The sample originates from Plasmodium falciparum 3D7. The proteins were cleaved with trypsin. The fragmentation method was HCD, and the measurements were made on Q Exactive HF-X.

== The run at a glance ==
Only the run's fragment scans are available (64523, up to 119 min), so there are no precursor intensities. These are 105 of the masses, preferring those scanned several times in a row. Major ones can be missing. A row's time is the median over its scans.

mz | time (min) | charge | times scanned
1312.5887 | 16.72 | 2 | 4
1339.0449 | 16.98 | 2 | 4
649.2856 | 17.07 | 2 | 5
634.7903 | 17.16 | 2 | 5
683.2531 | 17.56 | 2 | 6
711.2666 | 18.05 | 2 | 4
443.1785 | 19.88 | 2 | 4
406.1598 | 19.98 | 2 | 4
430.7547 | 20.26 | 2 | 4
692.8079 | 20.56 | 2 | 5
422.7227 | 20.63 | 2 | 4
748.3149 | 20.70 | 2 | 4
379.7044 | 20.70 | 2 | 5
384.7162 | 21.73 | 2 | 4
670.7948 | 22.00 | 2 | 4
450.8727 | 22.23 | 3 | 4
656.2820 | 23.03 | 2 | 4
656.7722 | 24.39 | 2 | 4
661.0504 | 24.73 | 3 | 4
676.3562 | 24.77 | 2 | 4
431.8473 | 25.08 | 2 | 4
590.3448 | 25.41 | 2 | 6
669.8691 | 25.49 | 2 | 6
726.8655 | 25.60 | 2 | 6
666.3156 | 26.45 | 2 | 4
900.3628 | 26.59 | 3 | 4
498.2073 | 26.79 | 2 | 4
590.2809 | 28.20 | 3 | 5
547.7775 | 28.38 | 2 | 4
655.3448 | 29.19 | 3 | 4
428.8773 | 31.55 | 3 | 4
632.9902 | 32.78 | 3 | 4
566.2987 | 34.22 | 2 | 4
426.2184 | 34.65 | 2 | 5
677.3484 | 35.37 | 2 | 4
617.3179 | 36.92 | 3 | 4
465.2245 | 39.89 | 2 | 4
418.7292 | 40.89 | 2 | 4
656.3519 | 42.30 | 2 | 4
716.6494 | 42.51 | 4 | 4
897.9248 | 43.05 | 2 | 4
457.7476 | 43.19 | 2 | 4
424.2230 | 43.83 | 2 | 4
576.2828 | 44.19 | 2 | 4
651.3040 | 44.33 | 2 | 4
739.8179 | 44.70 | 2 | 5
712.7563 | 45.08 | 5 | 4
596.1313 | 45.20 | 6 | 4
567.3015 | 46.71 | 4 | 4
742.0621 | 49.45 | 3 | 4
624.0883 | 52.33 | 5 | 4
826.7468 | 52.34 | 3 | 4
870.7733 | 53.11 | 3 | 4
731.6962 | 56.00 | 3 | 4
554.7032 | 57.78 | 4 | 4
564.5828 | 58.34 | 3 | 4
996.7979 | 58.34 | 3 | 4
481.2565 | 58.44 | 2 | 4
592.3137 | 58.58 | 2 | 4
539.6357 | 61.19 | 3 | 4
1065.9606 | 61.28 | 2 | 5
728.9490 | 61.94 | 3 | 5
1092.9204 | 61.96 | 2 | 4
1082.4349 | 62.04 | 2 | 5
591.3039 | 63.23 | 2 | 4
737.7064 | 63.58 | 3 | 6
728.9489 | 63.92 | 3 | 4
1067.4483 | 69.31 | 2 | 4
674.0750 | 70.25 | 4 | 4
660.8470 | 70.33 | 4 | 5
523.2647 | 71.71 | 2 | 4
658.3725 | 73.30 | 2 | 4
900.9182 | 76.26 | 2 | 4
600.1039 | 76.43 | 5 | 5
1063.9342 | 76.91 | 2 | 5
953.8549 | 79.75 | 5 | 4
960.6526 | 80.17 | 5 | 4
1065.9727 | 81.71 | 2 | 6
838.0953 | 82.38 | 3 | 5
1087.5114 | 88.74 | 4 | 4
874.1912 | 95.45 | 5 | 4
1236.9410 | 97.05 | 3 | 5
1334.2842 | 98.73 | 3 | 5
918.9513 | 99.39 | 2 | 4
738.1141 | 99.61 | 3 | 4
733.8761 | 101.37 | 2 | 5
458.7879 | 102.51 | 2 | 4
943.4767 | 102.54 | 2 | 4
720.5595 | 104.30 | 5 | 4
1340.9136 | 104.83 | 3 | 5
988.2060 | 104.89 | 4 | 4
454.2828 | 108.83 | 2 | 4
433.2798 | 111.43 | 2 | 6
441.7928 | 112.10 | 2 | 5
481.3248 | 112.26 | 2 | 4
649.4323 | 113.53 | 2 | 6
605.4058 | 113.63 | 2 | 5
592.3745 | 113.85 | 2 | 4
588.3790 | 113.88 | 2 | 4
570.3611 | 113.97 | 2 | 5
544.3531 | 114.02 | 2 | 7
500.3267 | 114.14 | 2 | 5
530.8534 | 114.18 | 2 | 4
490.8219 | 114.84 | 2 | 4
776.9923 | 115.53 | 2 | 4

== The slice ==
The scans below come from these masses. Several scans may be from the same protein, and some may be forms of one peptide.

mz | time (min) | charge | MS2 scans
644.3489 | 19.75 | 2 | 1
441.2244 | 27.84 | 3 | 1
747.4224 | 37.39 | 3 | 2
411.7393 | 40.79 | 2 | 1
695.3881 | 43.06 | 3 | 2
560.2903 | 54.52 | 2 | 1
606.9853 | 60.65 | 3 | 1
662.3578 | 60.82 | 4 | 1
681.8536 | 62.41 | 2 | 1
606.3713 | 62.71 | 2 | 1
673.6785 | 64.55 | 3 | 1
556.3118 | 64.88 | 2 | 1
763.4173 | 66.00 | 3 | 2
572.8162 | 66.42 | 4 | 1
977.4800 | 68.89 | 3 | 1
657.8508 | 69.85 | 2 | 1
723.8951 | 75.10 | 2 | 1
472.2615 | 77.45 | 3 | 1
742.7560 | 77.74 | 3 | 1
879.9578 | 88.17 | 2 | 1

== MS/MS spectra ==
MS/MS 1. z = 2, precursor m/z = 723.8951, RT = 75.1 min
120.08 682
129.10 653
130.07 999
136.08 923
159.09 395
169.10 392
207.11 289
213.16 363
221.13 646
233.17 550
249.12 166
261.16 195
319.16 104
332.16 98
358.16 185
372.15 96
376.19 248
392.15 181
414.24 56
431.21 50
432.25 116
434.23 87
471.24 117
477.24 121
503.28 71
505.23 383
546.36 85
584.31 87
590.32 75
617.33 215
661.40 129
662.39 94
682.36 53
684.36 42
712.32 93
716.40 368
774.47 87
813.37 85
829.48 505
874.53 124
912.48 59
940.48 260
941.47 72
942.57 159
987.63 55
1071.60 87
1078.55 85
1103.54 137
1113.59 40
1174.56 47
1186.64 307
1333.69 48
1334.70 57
Best hit: IFDEIIVNAADVK
Certainty: firm
Close rivals: nothing close
Protein: DNA topoisomerase 2 (PF3D7_1433500, Q8ILC8)
Peak identities:
120.08 682 immonium F
129.10 653 y1-H2O
130.07 999 unknown
136.08 923 unknown
159.09 395 unknown
169.10 392 unknown
207.11 289 unknown
213.16 363 unknown
221.13 646 unknown
233.17 550 a2
249.12 166 unknown
261.16 195 b2
319.16 104 unknown
332.16 98 unknown
358.16 185 int DEI
372.15 96 int NAAD
376.19 248 b3
392.15 181 int FDE
414.24 56 y4-H2O
431.21 50 unknown
432.25 116 y4
434.23 87 unknown
471.24 117 int DEII
477.24 121 a4
503.28 71 y5
505.23 383 b4
546.36 85 unknown
584.31 87 unknown
590.32 75 unknown
617.33 215 y6
661.40 129 unknown
662.39 94 unknown
682.36 53 unknown
684.36 42 unknown
712.32 93 unknown
716.40 368 y7
774.47 87 unknown
813.37 85 unknown
829.48 505 y8
874.53 124 unknown
912.48 59 unknown
940.48 260 unknown
941.47 72 unknown
942.57 159 y9
987.63 55 unknown
1071.60 87 y10
1078.55 85 unknown
1103.54 137 unknown
1113.59 40 unknown
1174.56 47 unknown
1186.64 307 y11
1333.69 48 unknown
1334.70 57 unknown

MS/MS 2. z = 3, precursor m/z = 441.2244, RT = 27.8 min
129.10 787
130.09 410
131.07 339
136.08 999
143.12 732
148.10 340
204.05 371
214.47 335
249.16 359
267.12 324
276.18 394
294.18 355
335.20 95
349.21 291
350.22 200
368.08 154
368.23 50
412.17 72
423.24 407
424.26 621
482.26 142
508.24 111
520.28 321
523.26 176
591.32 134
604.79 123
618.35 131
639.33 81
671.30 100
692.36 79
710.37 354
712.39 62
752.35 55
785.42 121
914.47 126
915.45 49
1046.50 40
Best hit: IYMEKHPEFK
Certainty: firm
Close rivals: nothing close
Protein: DNA/RNA-binding protein ALBA4 (ALBA4, A0A5K1K8Y8)
Peak identities:
129.10 787 y1-H2O
130.09 410 y1-NH3
131.07 339 unknown
136.08 999 immonium Y
143.12 732 unknown
148.10 340 unknown
204.05 371 unknown
214.47 335 unknown
249.16 359 a2
267.12 324 unknown
276.18 394 unknown
294.18 355 y2
335.20 95 unknown
349.21 291 unknown
350.22 200 unknown
368.08 154 unknown
368.23 50 unknown
412.17 72 unknown
423.24 407 unknown
424.26 621 unknown
482.26 142 unknown
508.24 111 unknown
520.28 321 y4
523.26 176 y8++
591.32 134 unknown
604.79 123 y9++
618.35 131 unknown
639.33 81 y5-H2O
671.30 100 unknown
692.36 79 unknown
710.37 354 unknown
712.39 62 unknown
752.35 55 unknown
785.42 121 y6
914.47 126 y7
915.45 49 unknown
1046.50 40 unknown

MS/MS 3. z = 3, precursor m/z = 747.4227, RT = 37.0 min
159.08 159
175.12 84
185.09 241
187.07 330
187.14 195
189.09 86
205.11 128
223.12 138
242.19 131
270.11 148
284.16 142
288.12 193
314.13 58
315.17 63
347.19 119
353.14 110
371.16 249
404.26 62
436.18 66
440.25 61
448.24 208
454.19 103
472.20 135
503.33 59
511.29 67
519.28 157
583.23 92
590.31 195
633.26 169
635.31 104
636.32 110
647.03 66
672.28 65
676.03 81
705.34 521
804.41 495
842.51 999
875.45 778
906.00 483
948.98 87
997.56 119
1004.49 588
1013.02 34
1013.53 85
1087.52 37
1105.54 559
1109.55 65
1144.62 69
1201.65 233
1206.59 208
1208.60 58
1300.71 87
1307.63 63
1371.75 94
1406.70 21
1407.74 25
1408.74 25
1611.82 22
Best hit: STIKPATGIAVGFNSGHVVTKR
Certainty: good
Close rivals: nothing close
Protein: 60S ribosomal protein L36 (PF3D7_1109900, Q8I713)
Peak identities:
159.08 159 unknown
175.12 84 y1
185.09 241 unknown
187.07 330 unknown
187.14 195 unknown
189.09 86 b2
205.11 128 unknown
223.12 138 unknown
242.19 131 unknown
270.11 148 unknown
284.16 142 b3-H2O
288.12 193 unknown
314.13 58 unknown
315.17 63 unknown
347.19 119 unknown
353.14 110 unknown
371.16 249 unknown
404.26 62 y3
436.18 66 unknown
440.25 61 unknown
448.24 208 unknown
454.19 103 unknown
472.20 135 unknown
503.33 59 y4
511.29 67 unknown
519.28 157 unknown
583.23 92 unknown
590.31 195 unknown
633.26 169 unknown
635.31 104 unknown
636.32 110 unknown
647.03 66 y19+++
672.28 65 unknown
676.03 81 unknown
705.34 521 unknown
804.41 495 unknown
842.51 999 unknown
875.45 778 unknown
906.00 483 y18++
948.98 87 unknown
997.56 119 y9
1004.49 588 unknown
1013.02 34 unknown
1013.53 85 unknown
1087.52 37 unknown
1105.54 559 unknown
1109.55 65 unknown
1144.62 69 y10
1201.65 233 y11
1206.59 208 unknown
1208.60 58 unknown
1300.71 87 y12
1307.63 63 unknown
1371.75 94 y13
1406.70 21 unknown
1407.74 25 unknown
1408.74 25 unknown
1611.82 22 unknown
Probable co-eluting peptide: GETTTEAVDAATAEK, 2+, precursor 747.35. Ions: b2 187.07, b3 288.12, y3 347.19, y4 448.24, y5 519.28, y6 590.31, y7 705.34, y8 804.41, y9 875.45, y10 1004.49, y11 1105.54, y12 1206.59, y13 1307.63

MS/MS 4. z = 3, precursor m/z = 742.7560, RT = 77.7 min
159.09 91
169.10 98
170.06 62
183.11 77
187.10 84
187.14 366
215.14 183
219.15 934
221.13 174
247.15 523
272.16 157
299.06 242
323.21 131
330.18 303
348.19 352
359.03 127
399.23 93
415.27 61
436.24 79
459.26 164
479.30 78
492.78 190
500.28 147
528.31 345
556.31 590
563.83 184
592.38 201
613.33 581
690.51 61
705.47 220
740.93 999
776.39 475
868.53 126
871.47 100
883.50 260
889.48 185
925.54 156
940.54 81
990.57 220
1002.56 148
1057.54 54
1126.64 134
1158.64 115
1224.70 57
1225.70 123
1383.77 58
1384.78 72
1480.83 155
Best hit: FVTLGIDPPKGVLLYGPPGTGK
Certainty: firm
Close rivals: nothing close
Protein: 26S protease regulatory subunit 7, putative (PF3D7_1311500, Q8IEK3)
Peak identities:
159.09 91 unknown
169.10 98 unknown
170.06 62 unknown
183.11 77 unknown
187.10 84 unknown
187.14 366 int TL-CO
215.14 183 int TL
219.15 934 a2
221.13 174 y5-H2O++
247.15 523 b2
272.16 157 int TLG
299.06 242 unknown
323.21 131 int PPK
330.18 303 b3-H2O
348.19 352 b3
359.03 127 unknown
399.23 93 int LGID
415.27 61 unknown
436.24 79 unknown
459.26 164 y5
479.30 78 int PPKGV
492.78 190 y10-H2O++
500.28 147 unknown
528.31 345 unknown
556.31 590 y6
563.83 184 unknown
592.38 201 int PPKGVL
613.33 581 y7
690.51 61 unknown
705.47 220 unknown
740.93 999 y15++
776.39 475 y8
868.53 126 unknown
871.47 100 y9-H2O
883.50 260 y18++
889.48 185 y9
925.54 156 unknown
940.54 81 unknown
990.57 220 y20++
1002.56 148 y10
1057.54 54 unknown
1126.64 134 unknown
1158.64 115 unknown
1224.70 57 b12
1225.70 123 unknown
1383.77 58 unknown
1384.78 72 unknown
1480.83 155 unknown

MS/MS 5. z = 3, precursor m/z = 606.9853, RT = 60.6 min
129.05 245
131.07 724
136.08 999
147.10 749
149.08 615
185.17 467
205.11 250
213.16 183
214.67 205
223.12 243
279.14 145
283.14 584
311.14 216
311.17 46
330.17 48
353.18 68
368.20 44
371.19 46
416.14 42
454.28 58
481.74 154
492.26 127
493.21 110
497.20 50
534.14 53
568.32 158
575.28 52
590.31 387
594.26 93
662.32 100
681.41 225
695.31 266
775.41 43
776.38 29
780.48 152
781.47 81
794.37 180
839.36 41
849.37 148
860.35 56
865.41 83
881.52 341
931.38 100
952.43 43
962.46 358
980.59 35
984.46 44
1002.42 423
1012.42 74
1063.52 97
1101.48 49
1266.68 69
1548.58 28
Best hit: YFIEGDNVTVINGLHK
Certainty: firm
Close rivals: nothing close
Protein: Transcription elongation factor SPT5, putative (PF3D7_0610900, C6KSV4)
Peak identities:
129.05 245 unknown
131.07 724 unknown
136.08 999 immonium Y
147.10 749 unknown
149.08 615 unknown
185.17 467 unknown
205.11 250 unknown
213.16 183 unknown
214.67 205 unknown
223.12 243 unknown
279.14 145 unknown
283.14 584 a2
311.14 216 b2
311.17 46 unknown
330.17 48 unknown
353.18 68 unknown
368.20 44 unknown
371.19 46 unknown
416.14 42 int EGDN
454.28 58 y4
481.74 154 unknown
492.26 127 unknown
493.21 110 unknown
497.20 50 unknown
534.14 53 unknown
568.32 158 y5
575.28 52 unknown
590.31 387 unknown
594.26 93 unknown
662.32 100 unknown
681.41 225 y6
695.31 266 unknown
775.41 43 unknown
776.38 29 unknown
780.48 152 y7
781.47 81 unknown
794.37 180 unknown
839.36 41 b7
849.37 148 unknown
860.35 56 unknown
865.41 83 unknown
881.52 341 y8
931.38 100 unknown
952.43 43 unknown
962.46 358 unknown
980.59 35 y9
984.46 44 unknown
1002.42 423 unknown
1012.42 74 unknown
1063.52 97 unknown
1101.48 49 unknown
1266.68 69 y12
1548.58 28 unknown

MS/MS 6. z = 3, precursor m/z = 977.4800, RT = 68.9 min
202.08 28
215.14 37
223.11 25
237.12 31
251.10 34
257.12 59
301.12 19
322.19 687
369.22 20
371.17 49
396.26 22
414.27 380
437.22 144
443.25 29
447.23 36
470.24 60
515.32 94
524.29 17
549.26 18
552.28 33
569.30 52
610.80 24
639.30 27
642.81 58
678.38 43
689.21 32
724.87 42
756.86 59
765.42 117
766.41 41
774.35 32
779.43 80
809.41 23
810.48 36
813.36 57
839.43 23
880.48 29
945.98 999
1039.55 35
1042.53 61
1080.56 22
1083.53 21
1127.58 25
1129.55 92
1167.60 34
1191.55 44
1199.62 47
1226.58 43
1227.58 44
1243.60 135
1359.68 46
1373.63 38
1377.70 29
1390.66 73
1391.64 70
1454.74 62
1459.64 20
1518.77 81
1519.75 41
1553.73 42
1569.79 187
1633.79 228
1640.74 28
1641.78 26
Best hit: NAANVVKIETSYSYFNSNYSYTPGLK
Certainty: firm
Close rivals: nothing close
Protein: DNA/RNA-binding protein ALBA4 (ALBA4, A0A5K1K8Y8)
Peak identities:
202.08 28 unknown
215.14 37 unknown
223.11 25 unknown
237.12 31 unknown
251.10 34 unknown
257.12 59 b3
301.12 19 unknown
322.19 687 unknown
369.22 20 unknown
371.17 49 b4
396.26 22 y4-H2O
414.27 380 y4
437.22 144 unknown
443.25 29 unknown
447.23 36 unknown
470.24 60 b5
515.32 94 y5
524.29 17 unknown
549.26 18 unknown
552.28 33 b6-NH3
569.30 52 b6
610.80 24 unknown
639.30 27 unknown
642.81 58 unknown
678.38 43 y6
689.21 32 unknown
724.87 42 unknown
756.86 59 unknown
765.42 117 y7
766.41 41 unknown
774.35 32 unknown
779.43 80 unknown
809.41 23 unknown
810.48 36 b8
813.36 57 unknown
839.43 23 unknown
880.48 29 unknown
945.98 999 unknown
1039.55 35 unknown
1042.53 61 y9
1080.56 22 unknown
1083.53 21 unknown
1127.58 25 unknown
1129.55 92 y10
1167.60 34 unknown
1191.55 44 unknown
1199.62 47 unknown
1226.58 43 y11-NH3
1227.58 44 y11-NH3 isotope
1243.60 135 y11
1359.68 46 b13-H2O
1373.63 38 y12-NH3
1377.70 29 b13
1390.66 73 y12
1391.64 70 unknown
1454.74 62 unknown
1459.64 20 unknown
1518.77 81 unknown
1519.75 41 unknown
1553.73 42 y13
1569.79 187 unknown
1633.79 228 unknown
1640.74 28 y14
1641.78 26 unknown

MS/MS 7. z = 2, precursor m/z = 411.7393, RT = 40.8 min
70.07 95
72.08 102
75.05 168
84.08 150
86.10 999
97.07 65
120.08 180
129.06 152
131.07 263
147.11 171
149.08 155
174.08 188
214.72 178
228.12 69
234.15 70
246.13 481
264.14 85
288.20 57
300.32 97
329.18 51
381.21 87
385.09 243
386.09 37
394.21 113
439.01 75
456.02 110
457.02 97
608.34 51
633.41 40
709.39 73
Best hit: LTNIFSK
Certainty: good
Close rivals: nothing close
Protein: DNA topoisomerase 2 (PF3D7_1433500, Q8ILC8)
Peak identities:
70.07 95 unknown
72.08 102 unknown
75.05 168 unknown
84.08 150 immonium K-NH3
86.10 999 immonium L/I
97.07 65 unknown
120.08 180 immonium F
129.06 152 unknown
131.07 263 unknown
147.11 171 y1
149.08 155 unknown
174.08 188 unknown
214.72 178 unknown
228.12 69 unknown
234.15 70 y2
246.13 481 unknown
264.14 85 unknown
288.20 57 unknown
300.32 97 unknown
329.18 51 b3
381.21 87 y3
385.09 243 unknown
386.09 37 unknown
394.21 113 unknown
439.01 75 unknown
456.02 110 unknown
457.02 97 unknown
608.34 51 y5
633.41 40 unknown
709.39 73 y6

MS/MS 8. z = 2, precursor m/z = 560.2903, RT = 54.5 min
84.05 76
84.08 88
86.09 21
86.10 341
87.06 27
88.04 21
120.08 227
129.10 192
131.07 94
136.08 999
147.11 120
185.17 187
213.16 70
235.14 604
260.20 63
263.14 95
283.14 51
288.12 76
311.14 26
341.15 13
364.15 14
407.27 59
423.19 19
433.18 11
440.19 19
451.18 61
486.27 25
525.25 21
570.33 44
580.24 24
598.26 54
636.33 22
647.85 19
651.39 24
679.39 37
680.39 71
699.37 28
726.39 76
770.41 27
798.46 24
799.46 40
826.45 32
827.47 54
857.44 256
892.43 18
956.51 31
Best hit: YVSAEYFIK
Certainty: firm
Close rivals: nothing close
Protein: EF-hand calcium-binding domain-containing protein, putative (PF3D7_1463900, Q8IKJ8)
Peak identities:
84.05 76 immonium E-H2O
84.08 88 immonium K-NH3
86.09 21 unknown
86.10 341 immonium L/I
87.06 27 unknown
88.04 21 unknown
120.08 227 immonium F
129.10 192 y1-H2O
131.07 94 unknown
136.08 999 immonium Y
147.11 120 y1
185.17 187 unknown
213.16 70 unknown
235.14 604 a2
260.20 63 y2
263.14 95 b2
283.14 51 int YF-CO
288.12 76 int SAE
311.14 26 int YF
341.15 13 unknown
364.15 14 int AEY
407.27 59 y3
423.19 19 unknown
433.18 11 unknown
440.19 19 int EYF
451.18 61 int SAEY
486.27 25 unknown
525.25 21 unknown
570.33 44 y4
580.24 24 unknown
598.26 54 unknown
636.33 22 unknown
647.85 19 unknown
651.39 24 unknown
679.39 37 unknown
680.39 71 unknown
699.37 28 y5
726.39 76 unknown
770.41 27 y6
798.46 24 unknown
799.46 40 unknown
826.45 32 unknown
827.47 54 unknown
857.44 256 y7
892.43 18 unknown
956.51 31 y8

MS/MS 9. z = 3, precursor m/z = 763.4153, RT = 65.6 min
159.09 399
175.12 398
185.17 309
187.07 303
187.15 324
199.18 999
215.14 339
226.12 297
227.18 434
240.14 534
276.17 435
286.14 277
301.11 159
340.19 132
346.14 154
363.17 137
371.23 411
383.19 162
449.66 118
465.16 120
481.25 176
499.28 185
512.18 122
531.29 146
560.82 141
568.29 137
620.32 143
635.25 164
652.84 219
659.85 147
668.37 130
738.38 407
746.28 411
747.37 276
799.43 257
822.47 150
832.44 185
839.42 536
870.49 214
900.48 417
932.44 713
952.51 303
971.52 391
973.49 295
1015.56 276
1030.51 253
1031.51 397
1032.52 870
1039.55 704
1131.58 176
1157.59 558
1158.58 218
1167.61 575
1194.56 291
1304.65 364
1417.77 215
Best hit: IINGPEILNKYVGQSEENIR via the M+2 peak
Certainty: good
Close rivals: nothing close
Protein: Vesicle-fusing ATPase (PF3D7_0303000, O77313)
Peak identities:
159.09 399 unknown
175.12 398 y1
185.17 309 unknown
187.07 303 unknown
187.15 324 unknown
199.18 999 a2
215.14 339 unknown
226.12 297 unknown
227.18 434 b2
240.14 534 unknown
276.17 435 unknown
286.14 277 unknown
301.11 159 unknown
340.19 132 int PEI
346.14 154 unknown
363.17 137 unknown
371.23 411 unknown
383.19 162 unknown
449.66 118 unknown
465.16 120 unknown
481.25 176 unknown
499.28 185 unknown
512.18 122 unknown
531.29 146 y4
560.82 141 unknown
568.29 137 unknown
620.32 143 unknown
635.25 164 unknown
652.84 219 y11-H2O++
659.85 147 unknown
668.37 130 unknown
738.38 407 unknown
746.28 411 unknown
747.37 276 y6
799.43 257 unknown
822.47 150 unknown
832.44 185 unknown
839.42 536 unknown
870.49 214 unknown
900.48 417 unknown
932.44 713 y8
952.51 303 unknown
971.52 391 unknown
973.49 295 y17++
1015.56 276 unknown
1030.51 253 y18++
1031.51 397 y9
1032.52 870 y9 isotope
1039.55 704 unknown
1131.58 176 unknown
1157.59 558 unknown
1158.58 218 unknown
1167.61 575 unknown
1194.56 291 y10
1304.65 364 y11-H2O
1417.77 215 unknown

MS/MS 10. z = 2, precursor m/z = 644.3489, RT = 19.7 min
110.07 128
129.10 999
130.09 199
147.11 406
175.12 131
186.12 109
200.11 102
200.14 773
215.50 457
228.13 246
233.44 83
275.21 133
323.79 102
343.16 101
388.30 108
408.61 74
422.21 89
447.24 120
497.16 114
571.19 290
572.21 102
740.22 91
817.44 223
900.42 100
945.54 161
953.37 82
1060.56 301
Best hit: NIDKAENDLKK
Certainty: firm
Close rivals: nothing close
Protein: Rhoptry-associated leucine zipper-like protein 1 (PF3D7_0722200, Q8IBN1)
Peak identities:
110.07 128 unknown
129.10 999 y1-H2O
130.09 199 y1-NH3
147.11 406 y1
175.12 131 unknown
186.12 109 unknown
200.11 102 unknown
200.14 773 a2
215.50 457 unknown
228.13 246 b2
233.44 83 unknown
275.21 133 y2
323.79 102 unknown
343.16 101 b3
388.30 108 y3
408.61 74 unknown
422.21 89 unknown
447.24 120 unknown
497.16 114 unknown
571.19 290 unknown
572.21 102 unknown
740.22 91 unknown
817.44 223 y7
900.42 100 b8
945.54 161 y8
953.37 82 unknown
1060.56 301 y9

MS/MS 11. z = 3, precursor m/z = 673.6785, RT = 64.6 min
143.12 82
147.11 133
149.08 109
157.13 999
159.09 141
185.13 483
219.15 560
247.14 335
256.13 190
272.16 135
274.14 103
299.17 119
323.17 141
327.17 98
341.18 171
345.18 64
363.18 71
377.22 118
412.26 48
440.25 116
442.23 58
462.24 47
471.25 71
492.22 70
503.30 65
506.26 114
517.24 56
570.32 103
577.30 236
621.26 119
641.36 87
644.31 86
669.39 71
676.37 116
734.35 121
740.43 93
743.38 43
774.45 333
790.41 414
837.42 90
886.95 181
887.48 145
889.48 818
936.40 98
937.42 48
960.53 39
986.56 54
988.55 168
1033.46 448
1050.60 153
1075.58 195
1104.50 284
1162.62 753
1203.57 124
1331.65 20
Best hit: FVVGLGDKVAPSDIEEGMR
Certainty: firm
Close rivals: nothing close
Protein: 26S protease regulatory subunit 7, putative (PF3D7_1311500, Q8IEK3)
Peak identities:
143.12 82 unknown
147.11 133 unknown
149.08 109 unknown
157.13 999 unknown
159.09 141 unknown
185.13 483 unknown
219.15 560 a2
247.14 335 b2
256.13 190 int APS
272.16 135 unknown
274.14 103 unknown
299.17 119 unknown
323.17 141 unknown
327.17 98 unknown
341.18 171 unknown
345.18 64 unknown
363.18 71 y3
377.22 118 unknown
412.26 48 unknown
440.25 116 unknown
442.23 58 unknown
462.24 47 unknown
471.25 71 unknown
492.22 70 y4
503.30 65 unknown
506.26 114 unknown
517.24 56 y9++
570.32 103 unknown
577.30 236 unknown
621.26 119 y5
641.36 87 unknown
644.31 86 unknown
669.39 71 unknown
676.37 116 unknown
734.35 121 y6
740.43 93 unknown
743.38 43 unknown
774.45 333 unknown
790.41 414 unknown
837.42 90 y16++
886.95 181 y17++
887.48 145 unknown
889.48 818 unknown
936.40 98 y8
937.42 48 unknown
960.53 39 unknown
986.56 54 b10
988.55 168 unknown
1033.46 448 y9
1050.60 153 unknown
1075.58 195 unknown
1104.50 284 y10
1162.62 753 unknown
1203.57 124 y11
1331.65 20 y12
Probable co-eluting peptide: AISSVVNVAEMVK, 2+, precursor 673.87. Ions: y1 147.11, b2 185.13, b3 272.16, y3 377.22, y4 506.26, y5 577.30, y6 676.37, y7 790.41, y8 889.48, y9 988.55, y10 1075.58, y11 1162.62

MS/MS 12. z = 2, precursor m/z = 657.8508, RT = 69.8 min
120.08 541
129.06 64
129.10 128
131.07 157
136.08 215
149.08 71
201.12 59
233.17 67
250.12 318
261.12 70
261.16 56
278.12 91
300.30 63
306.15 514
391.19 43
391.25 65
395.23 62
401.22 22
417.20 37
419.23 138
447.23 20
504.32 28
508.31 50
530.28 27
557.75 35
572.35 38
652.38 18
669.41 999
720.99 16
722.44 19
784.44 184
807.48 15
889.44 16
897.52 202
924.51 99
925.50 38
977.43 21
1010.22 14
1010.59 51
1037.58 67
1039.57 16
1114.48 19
Best hit: NYLSDTIIFTK
Certainty: firm
Close rivals: nothing close
Protein: Uncharacterized protein (PF3D7_0212500, O96205)
Peak identities:
120.08 541 immonium F
129.06 64 unknown
129.10 128 y1-H2O
131.07 157 unknown
136.08 215 immonium Y
149.08 71 unknown
201.12 59 unknown
233.17 67 unknown
250.12 318 a2
261.12 70 unknown
261.16 56 unknown
278.12 91 b2
300.30 63 unknown
306.15 514 unknown
391.19 43 b3
391.25 65 unknown
395.23 62 y3
401.22 22 unknown
417.20 37 int LSDT
419.23 138 unknown
447.23 20 unknown
504.32 28 unknown
508.31 50 y4
530.28 27 unknown
557.75 35 unknown
572.35 38 unknown
652.38 18 unknown
669.41 999 unknown
720.99 16 unknown
722.44 19 y6
784.44 184 unknown
807.48 15 unknown
889.44 16 unknown
897.52 202 unknown
924.51 99 y8
925.50 38 unknown
977.43 21 unknown
1010.22 14 unknown
1010.59 51 unknown
1037.58 67 y9
1039.57 16 unknown
1114.48 19 unknown

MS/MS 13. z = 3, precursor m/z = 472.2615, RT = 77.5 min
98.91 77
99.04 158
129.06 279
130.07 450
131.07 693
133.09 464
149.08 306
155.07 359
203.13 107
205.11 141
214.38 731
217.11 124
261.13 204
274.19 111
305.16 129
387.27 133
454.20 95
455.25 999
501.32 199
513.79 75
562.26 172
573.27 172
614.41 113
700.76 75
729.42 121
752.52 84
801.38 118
Best hit: APEFQIDLNIVR
Certainty: good
Close rivals: nothing close
Protein: GTP-binding nuclear protein Ran (P38545)
Peak identities:
98.91 77 unknown
99.04 158 unknown
129.06 279 unknown
130.07 450 unknown
131.07 693 unknown
133.09 464 unknown
149.08 306 unknown
155.07 359 unknown
203.13 107 unknown
205.11 141 unknown
214.38 731 unknown
217.11 124 unknown
261.13 204 unknown
274.19 111 y2
305.16 129 unknown
387.27 133 y3
454.20 95 unknown
455.25 999 unknown
501.32 199 y4
513.79 75 unknown
562.26 172 unknown
573.27 172 b5
614.41 113 y5
700.76 75 unknown
729.42 121 y6
752.52 84 unknown
801.38 118 b7

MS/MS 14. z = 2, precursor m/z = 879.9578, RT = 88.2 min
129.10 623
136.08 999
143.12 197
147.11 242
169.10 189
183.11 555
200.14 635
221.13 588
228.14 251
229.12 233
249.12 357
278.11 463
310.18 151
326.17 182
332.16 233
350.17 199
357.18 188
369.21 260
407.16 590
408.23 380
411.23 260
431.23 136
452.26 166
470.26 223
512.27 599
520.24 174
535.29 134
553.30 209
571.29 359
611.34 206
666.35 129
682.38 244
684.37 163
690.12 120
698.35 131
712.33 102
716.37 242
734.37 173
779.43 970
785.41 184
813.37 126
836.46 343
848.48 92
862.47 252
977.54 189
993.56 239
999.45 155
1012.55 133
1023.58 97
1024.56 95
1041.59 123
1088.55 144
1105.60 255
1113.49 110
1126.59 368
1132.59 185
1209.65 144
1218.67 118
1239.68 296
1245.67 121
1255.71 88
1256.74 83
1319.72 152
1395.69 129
Best hit: YNELLNNLTLYFNK
Certainty: firm
Close rivals: nothing close
Protein: eIF3h C-terminal domain-containing protein (PF3D7_1419700, Q8ILQ3)
Peak identities:
129.10 623 y1-H2O
136.08 999 immonium Y
143.12 197 unknown
147.11 242 y1
169.10 189 unknown
183.11 555 unknown
200.14 635 unknown
221.13 588 unknown
228.14 251 unknown
229.12 233 unknown
249.12 357 unknown
278.11 463 b2
310.18 151 unknown
326.17 182 unknown
332.16 233 unknown
350.17 199 unknown
357.18 188 int NEL
369.21 260 unknown
407.16 590 b3
408.23 380 y3
411.23 260 unknown
431.23 136 unknown
452.26 166 unknown
470.26 223 int NELL
512.27 599 unknown
520.24 174 b4
535.29 134 unknown
553.30 209 unknown
571.29 359 y4
611.34 206 y10-H2O++
666.35 129 unknown
682.38 244 unknown
684.37 163 y5
690.12 120 unknown
698.35 131 unknown
712.33 102 unknown
716.37 242 unknown
734.37 173 unknown
779.43 970 unknown
785.41 184 y6
813.37 126 unknown
836.46 343 unknown
848.48 92 unknown
862.47 252 unknown
977.54 189 unknown
993.56 239 unknown
999.45 155 unknown
1012.55 133 y8
1023.58 97 unknown
1024.56 95 unknown
1041.59 123 unknown
1088.55 144 unknown
1105.60 255 unknown
1113.49 110 unknown
1126.59 368 y9
1132.59 185 unknown
1209.65 144 unknown
1218.67 118 unknown
1239.68 296 y10
1245.67 121 unknown
1255.71 88 unknown
1256.74 83 unknown
1319.72 152 unknown
1395.69 129 unknown
Probable co-eluting peptide: TFTVTEKPEVIDASELTPAVTTYK, 3+, precursor 880.79. Ions: b2 249.12, y2 310.18, b3 350.17, y3 411.23, y4 512.27, y6 682.38, y7 779.43, y9 993.56, b10 1132.59, b11 1245.67

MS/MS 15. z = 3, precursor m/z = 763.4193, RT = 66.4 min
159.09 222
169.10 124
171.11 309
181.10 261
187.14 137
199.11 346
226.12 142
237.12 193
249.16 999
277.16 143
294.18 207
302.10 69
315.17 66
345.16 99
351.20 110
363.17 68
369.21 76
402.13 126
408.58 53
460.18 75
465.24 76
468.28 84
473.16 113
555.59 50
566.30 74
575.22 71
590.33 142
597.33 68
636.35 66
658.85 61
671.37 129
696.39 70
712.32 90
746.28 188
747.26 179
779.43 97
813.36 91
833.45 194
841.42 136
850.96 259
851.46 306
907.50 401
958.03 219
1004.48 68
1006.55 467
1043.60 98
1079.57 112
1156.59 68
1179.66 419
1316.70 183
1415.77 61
Best hit: YIPTLGVEVHPLKFQTNFGK
Certainty: firm
Close rivals: nothing close
Protein: GTP-binding nuclear protein Ran (P38545)
Peak identities:
159.09 222 unknown
169.10 124 unknown
171.11 309 int LG
181.10 261 int PT-H2O
187.14 137 unknown
199.11 346 int PT
226.12 142 unknown
237.12 193 unknown
249.16 999 a2
277.16 143 b2
294.18 207 unknown
302.10 69 unknown
315.17 66 unknown
345.16 99 int TNF-H2O
351.20 110 y3
363.17 68 int TNF
369.21 76 int PTLG
402.13 126 unknown
408.58 53 unknown
460.18 75 unknown
465.24 76 y4
468.28 84 int PTLGV
473.16 113 unknown
555.59 50 unknown
566.30 74 y5
575.22 71 unknown
590.33 142 y10++
597.33 68 unknown
636.35 66 unknown
658.85 61 y11++
671.37 129 y18+++
696.39 70 unknown
712.32 90 unknown
746.28 188 unknown
747.26 179 unknown
779.43 97 unknown
813.36 91 unknown
833.45 194 unknown
841.42 136 y7
850.96 259 y15++
851.46 306 y15++ isotope
907.50 401 y16++
958.03 219 y17++
1004.48 68 unknown
1006.55 467 y18++
1043.60 98 unknown
1079.57 112 unknown
1156.59 68 unknown
1179.66 419 y10
1316.70 183 y11
1415.77 61 y12

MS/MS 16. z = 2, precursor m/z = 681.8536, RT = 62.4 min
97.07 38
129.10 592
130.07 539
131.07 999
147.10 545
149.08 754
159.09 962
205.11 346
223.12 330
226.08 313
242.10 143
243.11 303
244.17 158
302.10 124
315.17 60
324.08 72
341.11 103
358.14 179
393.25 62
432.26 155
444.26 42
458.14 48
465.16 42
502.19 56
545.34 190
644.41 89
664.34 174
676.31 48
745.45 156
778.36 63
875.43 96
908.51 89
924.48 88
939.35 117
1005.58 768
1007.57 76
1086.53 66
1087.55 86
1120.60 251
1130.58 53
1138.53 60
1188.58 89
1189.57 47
Best hit: NQDPYTVLGLSR
Certainty: firm
Close rivals: nothing close
Protein: Chaperone protein DnaJ (PF3D7_0409400, Q9U0J2)
Peak identities:
97.07 38 unknown
129.10 592 unknown
130.07 539 unknown
131.07 999 unknown
147.10 545 unknown
149.08 754 unknown
159.09 962 unknown
205.11 346 unknown
223.12 330 unknown
226.08 313 b2-NH3
242.10 143 unknown
243.11 303 b2
244.17 158 unknown
302.10 124 unknown
315.17 60 unknown
324.08 72 unknown
341.11 103 b3-NH3
358.14 179 b3
393.25 62 unknown
432.26 155 y4
444.26 42 unknown
458.14 48 unknown
465.16 42 unknown
502.19 56 unknown
545.34 190 y5
644.41 89 y6
664.34 174 unknown
676.31 48 unknown
745.45 156 y7
778.36 63 unknown
875.43 96 unknown
908.51 89 y8
924.48 88 unknown
939.35 117 unknown
1005.58 768 y9
1007.57 76 unknown
1086.53 66 unknown
1087.55 86 unknown
1120.60 251 y10
1130.58 53 unknown
1138.53 60 unknown
1188.58 89 b11
1189.57 47 unknown

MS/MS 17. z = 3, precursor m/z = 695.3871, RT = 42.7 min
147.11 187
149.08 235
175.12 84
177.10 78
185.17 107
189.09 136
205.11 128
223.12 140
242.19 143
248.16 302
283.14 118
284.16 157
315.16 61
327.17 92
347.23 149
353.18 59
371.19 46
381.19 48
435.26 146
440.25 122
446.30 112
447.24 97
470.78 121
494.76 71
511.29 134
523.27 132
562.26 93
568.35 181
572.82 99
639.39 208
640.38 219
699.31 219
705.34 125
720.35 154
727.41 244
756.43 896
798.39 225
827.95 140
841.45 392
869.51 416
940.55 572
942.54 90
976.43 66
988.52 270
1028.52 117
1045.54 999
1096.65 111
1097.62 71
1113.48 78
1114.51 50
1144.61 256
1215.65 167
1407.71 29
Against scan 3, the neutral mass is about 156.11 Da lighter. Shared peaks include scan 3's b2. Moved by the same mass: that scan's y3 to 248.16 (y2 here), y4 to 347.23 (y3 here), y9 to 841.45 (y8 here), y10 to 988.52 (y9 here), y11 to 1045.54 (y10 here).
Best hit: STIKPATGIAVGFNSGHVVTK
Certainty: firm
Close rivals: nothing close
Protein: 60S ribosomal protein L36 (PF3D7_1109900, Q8I713)
Peak identities:
147.11 187 y1
149.08 235 unknown
175.12 84 unknown
177.10 78 unknown
185.17 107 unknown
189.09 136 b2
205.11 128 unknown
223.12 140 unknown
242.19 143 int IK
248.16 302 y2
283.14 118 unknown
284.16 157 b3-H2O
315.16 61 unknown
327.17 92 int PATG
347.23 149 y3
353.18 59 unknown
371.19 46 unknown
381.19 48 unknown
435.26 146 b9++
440.25 122 int PATGI
446.30 112 y4
447.24 97 unknown
470.78 121 b10++
494.76 71 y9++
511.29 134 int PATGIA
523.27 132 y10++
562.26 93 unknown
568.35 181 unknown
572.82 99 y11++
639.39 208 unknown
640.38 219 y6
699.31 219 unknown
705.34 125 unknown
720.35 154 unknown
727.41 244 y7
756.43 896 b8
798.39 225 unknown
827.95 140 y17++
841.45 392 y8
869.51 416 b9
940.55 572 b10
942.54 90 unknown
976.43 66 unknown
988.52 270 y9
1028.52 117 y10-NH3
1045.54 999 y10
1096.65 111 b12
1097.62 71 unknown
1113.48 78 unknown
1114.51 50 unknown
1144.61 256 y11
1215.65 167 y12
1407.71 29 unknown

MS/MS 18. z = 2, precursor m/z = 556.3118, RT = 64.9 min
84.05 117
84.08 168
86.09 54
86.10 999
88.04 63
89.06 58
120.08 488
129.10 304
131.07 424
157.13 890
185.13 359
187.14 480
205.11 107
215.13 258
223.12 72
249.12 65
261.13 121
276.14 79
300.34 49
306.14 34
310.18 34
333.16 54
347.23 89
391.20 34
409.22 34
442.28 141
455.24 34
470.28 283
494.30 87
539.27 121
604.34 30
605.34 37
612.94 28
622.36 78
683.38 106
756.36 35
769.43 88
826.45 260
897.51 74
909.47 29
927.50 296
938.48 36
Best hit: ALTGFQFSIK
Certainty: firm
Close rivals: nothing close
Protein: Heat shock protein 40, type II (PF3D7_0501100.1, Q8I489)
Peak identities:
84.05 117 immonium Q-NH3
84.08 168 immonium K-NH3
86.09 54 unknown
86.10 999 immonium L/I
88.04 63 unknown
89.06 58 unknown
120.08 488 immonium F
129.10 304 y1-H2O
131.07 424 unknown
157.13 890 a2
185.13 359 b2
187.14 480 unknown
205.11 107 unknown
215.13 258 unknown
223.12 72 unknown
249.12 65 unknown
261.13 121 unknown
276.14 79 int FQ
300.34 49 unknown
306.14 34 int TGF
310.18 34 unknown
333.16 54 int GFQ
347.23 89 y3
391.20 34 unknown
409.22 34 unknown
442.28 141 unknown
455.24 34 y8-H2O++
470.28 283 unknown
494.30 87 y4
539.27 121 unknown
604.34 30 y5-H2O
605.34 37 unknown
612.94 28 unknown
622.36 78 y5
683.38 106 unknown
756.36 35 unknown
769.43 88 y6
826.45 260 y7
897.51 74 unknown
909.47 29 unknown
927.50 296 y8
938.48 36 unknown

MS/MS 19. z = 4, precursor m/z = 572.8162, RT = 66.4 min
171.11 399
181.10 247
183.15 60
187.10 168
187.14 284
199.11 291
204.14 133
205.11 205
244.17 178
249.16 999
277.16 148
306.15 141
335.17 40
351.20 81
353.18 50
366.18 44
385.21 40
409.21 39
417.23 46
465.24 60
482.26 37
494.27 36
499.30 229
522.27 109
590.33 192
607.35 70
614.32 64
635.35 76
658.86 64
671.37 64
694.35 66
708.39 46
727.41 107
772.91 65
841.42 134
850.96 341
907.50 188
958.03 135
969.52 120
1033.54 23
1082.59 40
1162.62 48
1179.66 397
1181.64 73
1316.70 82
Same neutral mass as scan 15, in a different charge state and at about the same time. The peaks in common include that scan's y10, y10++, y11, y11++, y15++, y16++, y17++ and y18+++.
Best hit: YIPTLGVEVHPLKFQTNFGK
Certainty: firm
Close rivals: nothing close
Protein: GTP-binding nuclear protein Ran (P38545)
Peak identities:
171.11 399 int LG
181.10 247 int PT-H2O
183.15 60 unknown
187.10 168 unknown
187.14 284 unknown
199.11 291 int PT
204.14 133 y2
205.11 205 unknown
244.17 178 unknown
249.16 999 a2
277.16 148 b2
306.15 141 unknown
335.17 40 unknown
351.20 81 y3
353.18 50 unknown
366.18 44 int EVH
385.21 40 int GVEV
409.21 39 unknown
417.23 46 unknown
465.24 60 y4
482.26 37 unknown
494.27 36 unknown
499.30 229 unknown
522.27 109 unknown
590.33 192 y10++
607.35 70 unknown
614.32 64 unknown
635.35 76 unknown
658.86 64 y11++
671.37 64 y18+++
694.35 66 y6
708.39 46 y12++
727.41 107 unknown
772.91 65 y13++
841.42 134 y7
850.96 341 y15++
907.50 188 y16++
958.03 135 y17++
969.52 120 y8
1033.54 23 unknown
1082.59 40 y9
1162.62 48 y10-NH3
1179.66 397 y10
1181.64 73 unknown
1316.70 82 y11

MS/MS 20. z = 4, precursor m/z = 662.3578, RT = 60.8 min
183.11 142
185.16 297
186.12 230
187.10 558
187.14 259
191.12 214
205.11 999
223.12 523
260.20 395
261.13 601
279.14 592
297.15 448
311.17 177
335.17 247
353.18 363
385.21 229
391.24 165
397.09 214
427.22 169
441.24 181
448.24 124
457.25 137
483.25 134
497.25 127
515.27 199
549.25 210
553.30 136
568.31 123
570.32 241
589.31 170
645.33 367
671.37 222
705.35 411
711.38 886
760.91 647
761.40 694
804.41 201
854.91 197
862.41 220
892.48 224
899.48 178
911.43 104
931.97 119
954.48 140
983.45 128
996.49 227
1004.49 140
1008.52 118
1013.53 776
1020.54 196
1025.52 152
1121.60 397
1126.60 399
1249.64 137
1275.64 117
Best hit: LKDNVTLDNIVTAQTQNFNKEIK
Certainty: firm
Close rivals: nothing close
Protein: Importin-7, putative (PF3D7_0706000, C0H4L1)
Peak identities:
183.11 142 unknown
185.16 297 unknown
186.12 230 unknown
187.10 558 unknown
187.14 259 unknown
191.12 214 unknown
205.11 999 unknown
223.12 523 unknown
260.20 395 y2
261.13 601 unknown
279.14 592 unknown
297.15 448 unknown
311.17 177 unknown
335.17 247 unknown
353.18 363 unknown
385.21 229 unknown
391.24 165 unknown
397.09 214 unknown
427.22 169 unknown
441.24 181 b8-H2O++
448.24 124 unknown
457.25 137 unknown
483.25 134 unknown
497.25 127 unknown
515.27 199 unknown
549.25 210 unknown
553.30 136 b5-NH3
568.31 123 unknown
570.32 241 b5
589.31 170 unknown
645.33 367 unknown
671.37 222 b6
705.35 411 unknown
711.38 886 y12++
760.91 647 y13++
761.40 694 y6-NH3
804.41 201 unknown
854.91 197 unknown
862.41 220 unknown
892.48 224 y7
899.48 178 b8
911.43 104 unknown
931.97 119 y16++
954.48 140 unknown
983.45 128 unknown
996.49 227 b9-NH3
1004.49 140 unknown
1008.52 118 b18++
1013.53 776 b9
1020.54 196 y8
1025.52 152 unknown
1121.60 397 y9
1126.60 399 b10
1249.64 137 y10
1275.64 117 unknown

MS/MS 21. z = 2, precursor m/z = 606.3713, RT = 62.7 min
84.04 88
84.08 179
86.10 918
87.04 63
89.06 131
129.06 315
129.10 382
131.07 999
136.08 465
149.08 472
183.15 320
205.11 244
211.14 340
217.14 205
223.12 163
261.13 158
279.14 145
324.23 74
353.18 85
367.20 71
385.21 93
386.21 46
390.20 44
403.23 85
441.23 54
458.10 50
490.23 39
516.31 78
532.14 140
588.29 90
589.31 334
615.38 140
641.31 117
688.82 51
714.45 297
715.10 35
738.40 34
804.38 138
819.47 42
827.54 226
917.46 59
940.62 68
Best hit: SSPLIVVIQGAK
Certainty: firm
Close rivals: nothing close
Protein: Small ribosomal subunit assembling AARP2 protein (PF3D7_0106700, Q8I275)
Peak identities:
84.04 88 immonium Q-NH3
84.08 179 immonium K-NH3
86.10 918 immonium L/I
87.04 63 unknown
89.06 131 unknown
129.06 315 unknown
129.10 382 y1-H2O
131.07 999 unknown
136.08 465 unknown
149.08 472 unknown
183.15 320 unknown
205.11 244 unknown
211.14 340 unknown
217.14 205 unknown
223.12 163 unknown
261.13 158 unknown
279.14 145 unknown
324.23 74 int PLI
353.18 85 unknown
367.20 71 b4-H2O
385.21 93 b4
386.21 46 y4-NH3
390.20 44 unknown
403.23 85 y4
441.23 54 unknown
458.10 50 unknown
490.23 39 unknown
516.31 78 y5
532.14 140 unknown
588.29 90 unknown
589.31 334 unknown
615.38 140 y6
641.31 117 unknown
688.82 51 unknown
714.45 297 y7
715.10 35 unknown
738.40 34 unknown
804.38 138 unknown
819.47 42 unknown
827.54 226 y8
917.46 59 unknown
940.62 68 y9

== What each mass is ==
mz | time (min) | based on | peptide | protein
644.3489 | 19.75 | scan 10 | NIDKAENDLKK | Rhoptry-associated leucine zipper-like protein 1 (Q8IBN1)
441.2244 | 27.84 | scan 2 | IYMEKHPEFK | ALBA4
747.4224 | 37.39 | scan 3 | STIKPATGIAVGFNSGHVVTKR | 60S ribosomal protein L36 (Q8I713)
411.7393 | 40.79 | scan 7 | LTNIFSK | DNA topoisomerase 2 (Q8ILC8)
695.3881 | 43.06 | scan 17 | STIKPATGIAVGFNSGHVVTK | 60S ribosomal protein L36 (Q8I713)
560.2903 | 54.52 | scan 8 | YVSAEYFIK | EF-hand calcium-binding domain-containing protein, putative (Q8IKJ8)
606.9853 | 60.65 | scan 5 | YFIEGDNVTVINGLHK | Transcription elongation factor SPT5, putative (C6KSV4)
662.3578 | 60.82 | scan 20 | LKDNVTLDNIVTAQTQNFNKEIK | Importin-7, putative (C0H4L1)
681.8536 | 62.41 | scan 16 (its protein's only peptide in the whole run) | NQDPYTVLGLSR | Chaperone protein DnaJ (Q9U0J2) (rests on one peptide)
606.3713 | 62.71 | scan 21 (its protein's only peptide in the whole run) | SSPLIVVIQGAK | Small ribosomal subunit assembling AARP2 protein (Q8I275) (rests on one peptide)
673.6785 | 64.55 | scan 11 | FVVGLGDKVAPSDIEEGMR | 26S protease regulatory subunit 7, putative (Q8IEK3)
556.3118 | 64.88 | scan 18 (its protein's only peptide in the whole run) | ALTGFQFSIK | Heat shock protein 40, type II (Q8I489) (rests on one peptide)
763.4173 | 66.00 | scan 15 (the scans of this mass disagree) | YIPTLGVEVHPLKFQTNFGK | GTP-binding nuclear protein Ran (P38545)
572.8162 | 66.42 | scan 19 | YIPTLGVEVHPLKFQTNFGK | GTP-binding nuclear protein Ran (P38545)
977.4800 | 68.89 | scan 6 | NAANVVKIETSYSYFNSNYSYTPGLK | ALBA4
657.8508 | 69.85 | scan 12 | NYLSDTIIFTK | Uncharacterized protein (O96205)
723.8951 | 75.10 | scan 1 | IFDEIIVNAADVK | DNA topoisomerase 2 (Q8ILC8)
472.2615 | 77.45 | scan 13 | APEFQIDLNIVR | GTP-binding nuclear protein Ran (P38545)
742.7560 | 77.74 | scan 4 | FVTLGIDPPKGVLLYGPPGTGK | 26S protease regulatory subunit 7, putative (Q8IEK3)
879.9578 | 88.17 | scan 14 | YNELLNNLTLYFNK | eIF3h C-terminal domain-containing protein (Q8ILQ3)

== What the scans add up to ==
- Scans 1 and 7: 2 peptides of DNA topoisomerase 2 (PF3D7_1433500, Q8ILC8). These scans cover residues 62-74 and 152-158 of its 1472 residues.
- Scans 2 and 6: 2 peptides of DNA/RNA-binding protein ALBA4 (ALBA4, A0A5K1K8Y8). These scans cover residues 74-109 of its 372 residues.
- Scans 3 and 17: 2 peptides of 60S ribosomal protein L36 (PF3D7_1109900, Q8I713). These scans cover residues 5-26 of its 112 residues.
- Scans 4 and 11: 2 peptides of 26S protease regulatory subunit 7, putative (PF3D7_1311500, Q8IEK3). These scans cover residues 108-126 and 188-209 of its 420 residues.
- Scans 13, 15 and 19: 2 peptides of GTP-binding nuclear protein Ran (P38545). These scans cover residues 38-57 and 182-193 of its 214 residues.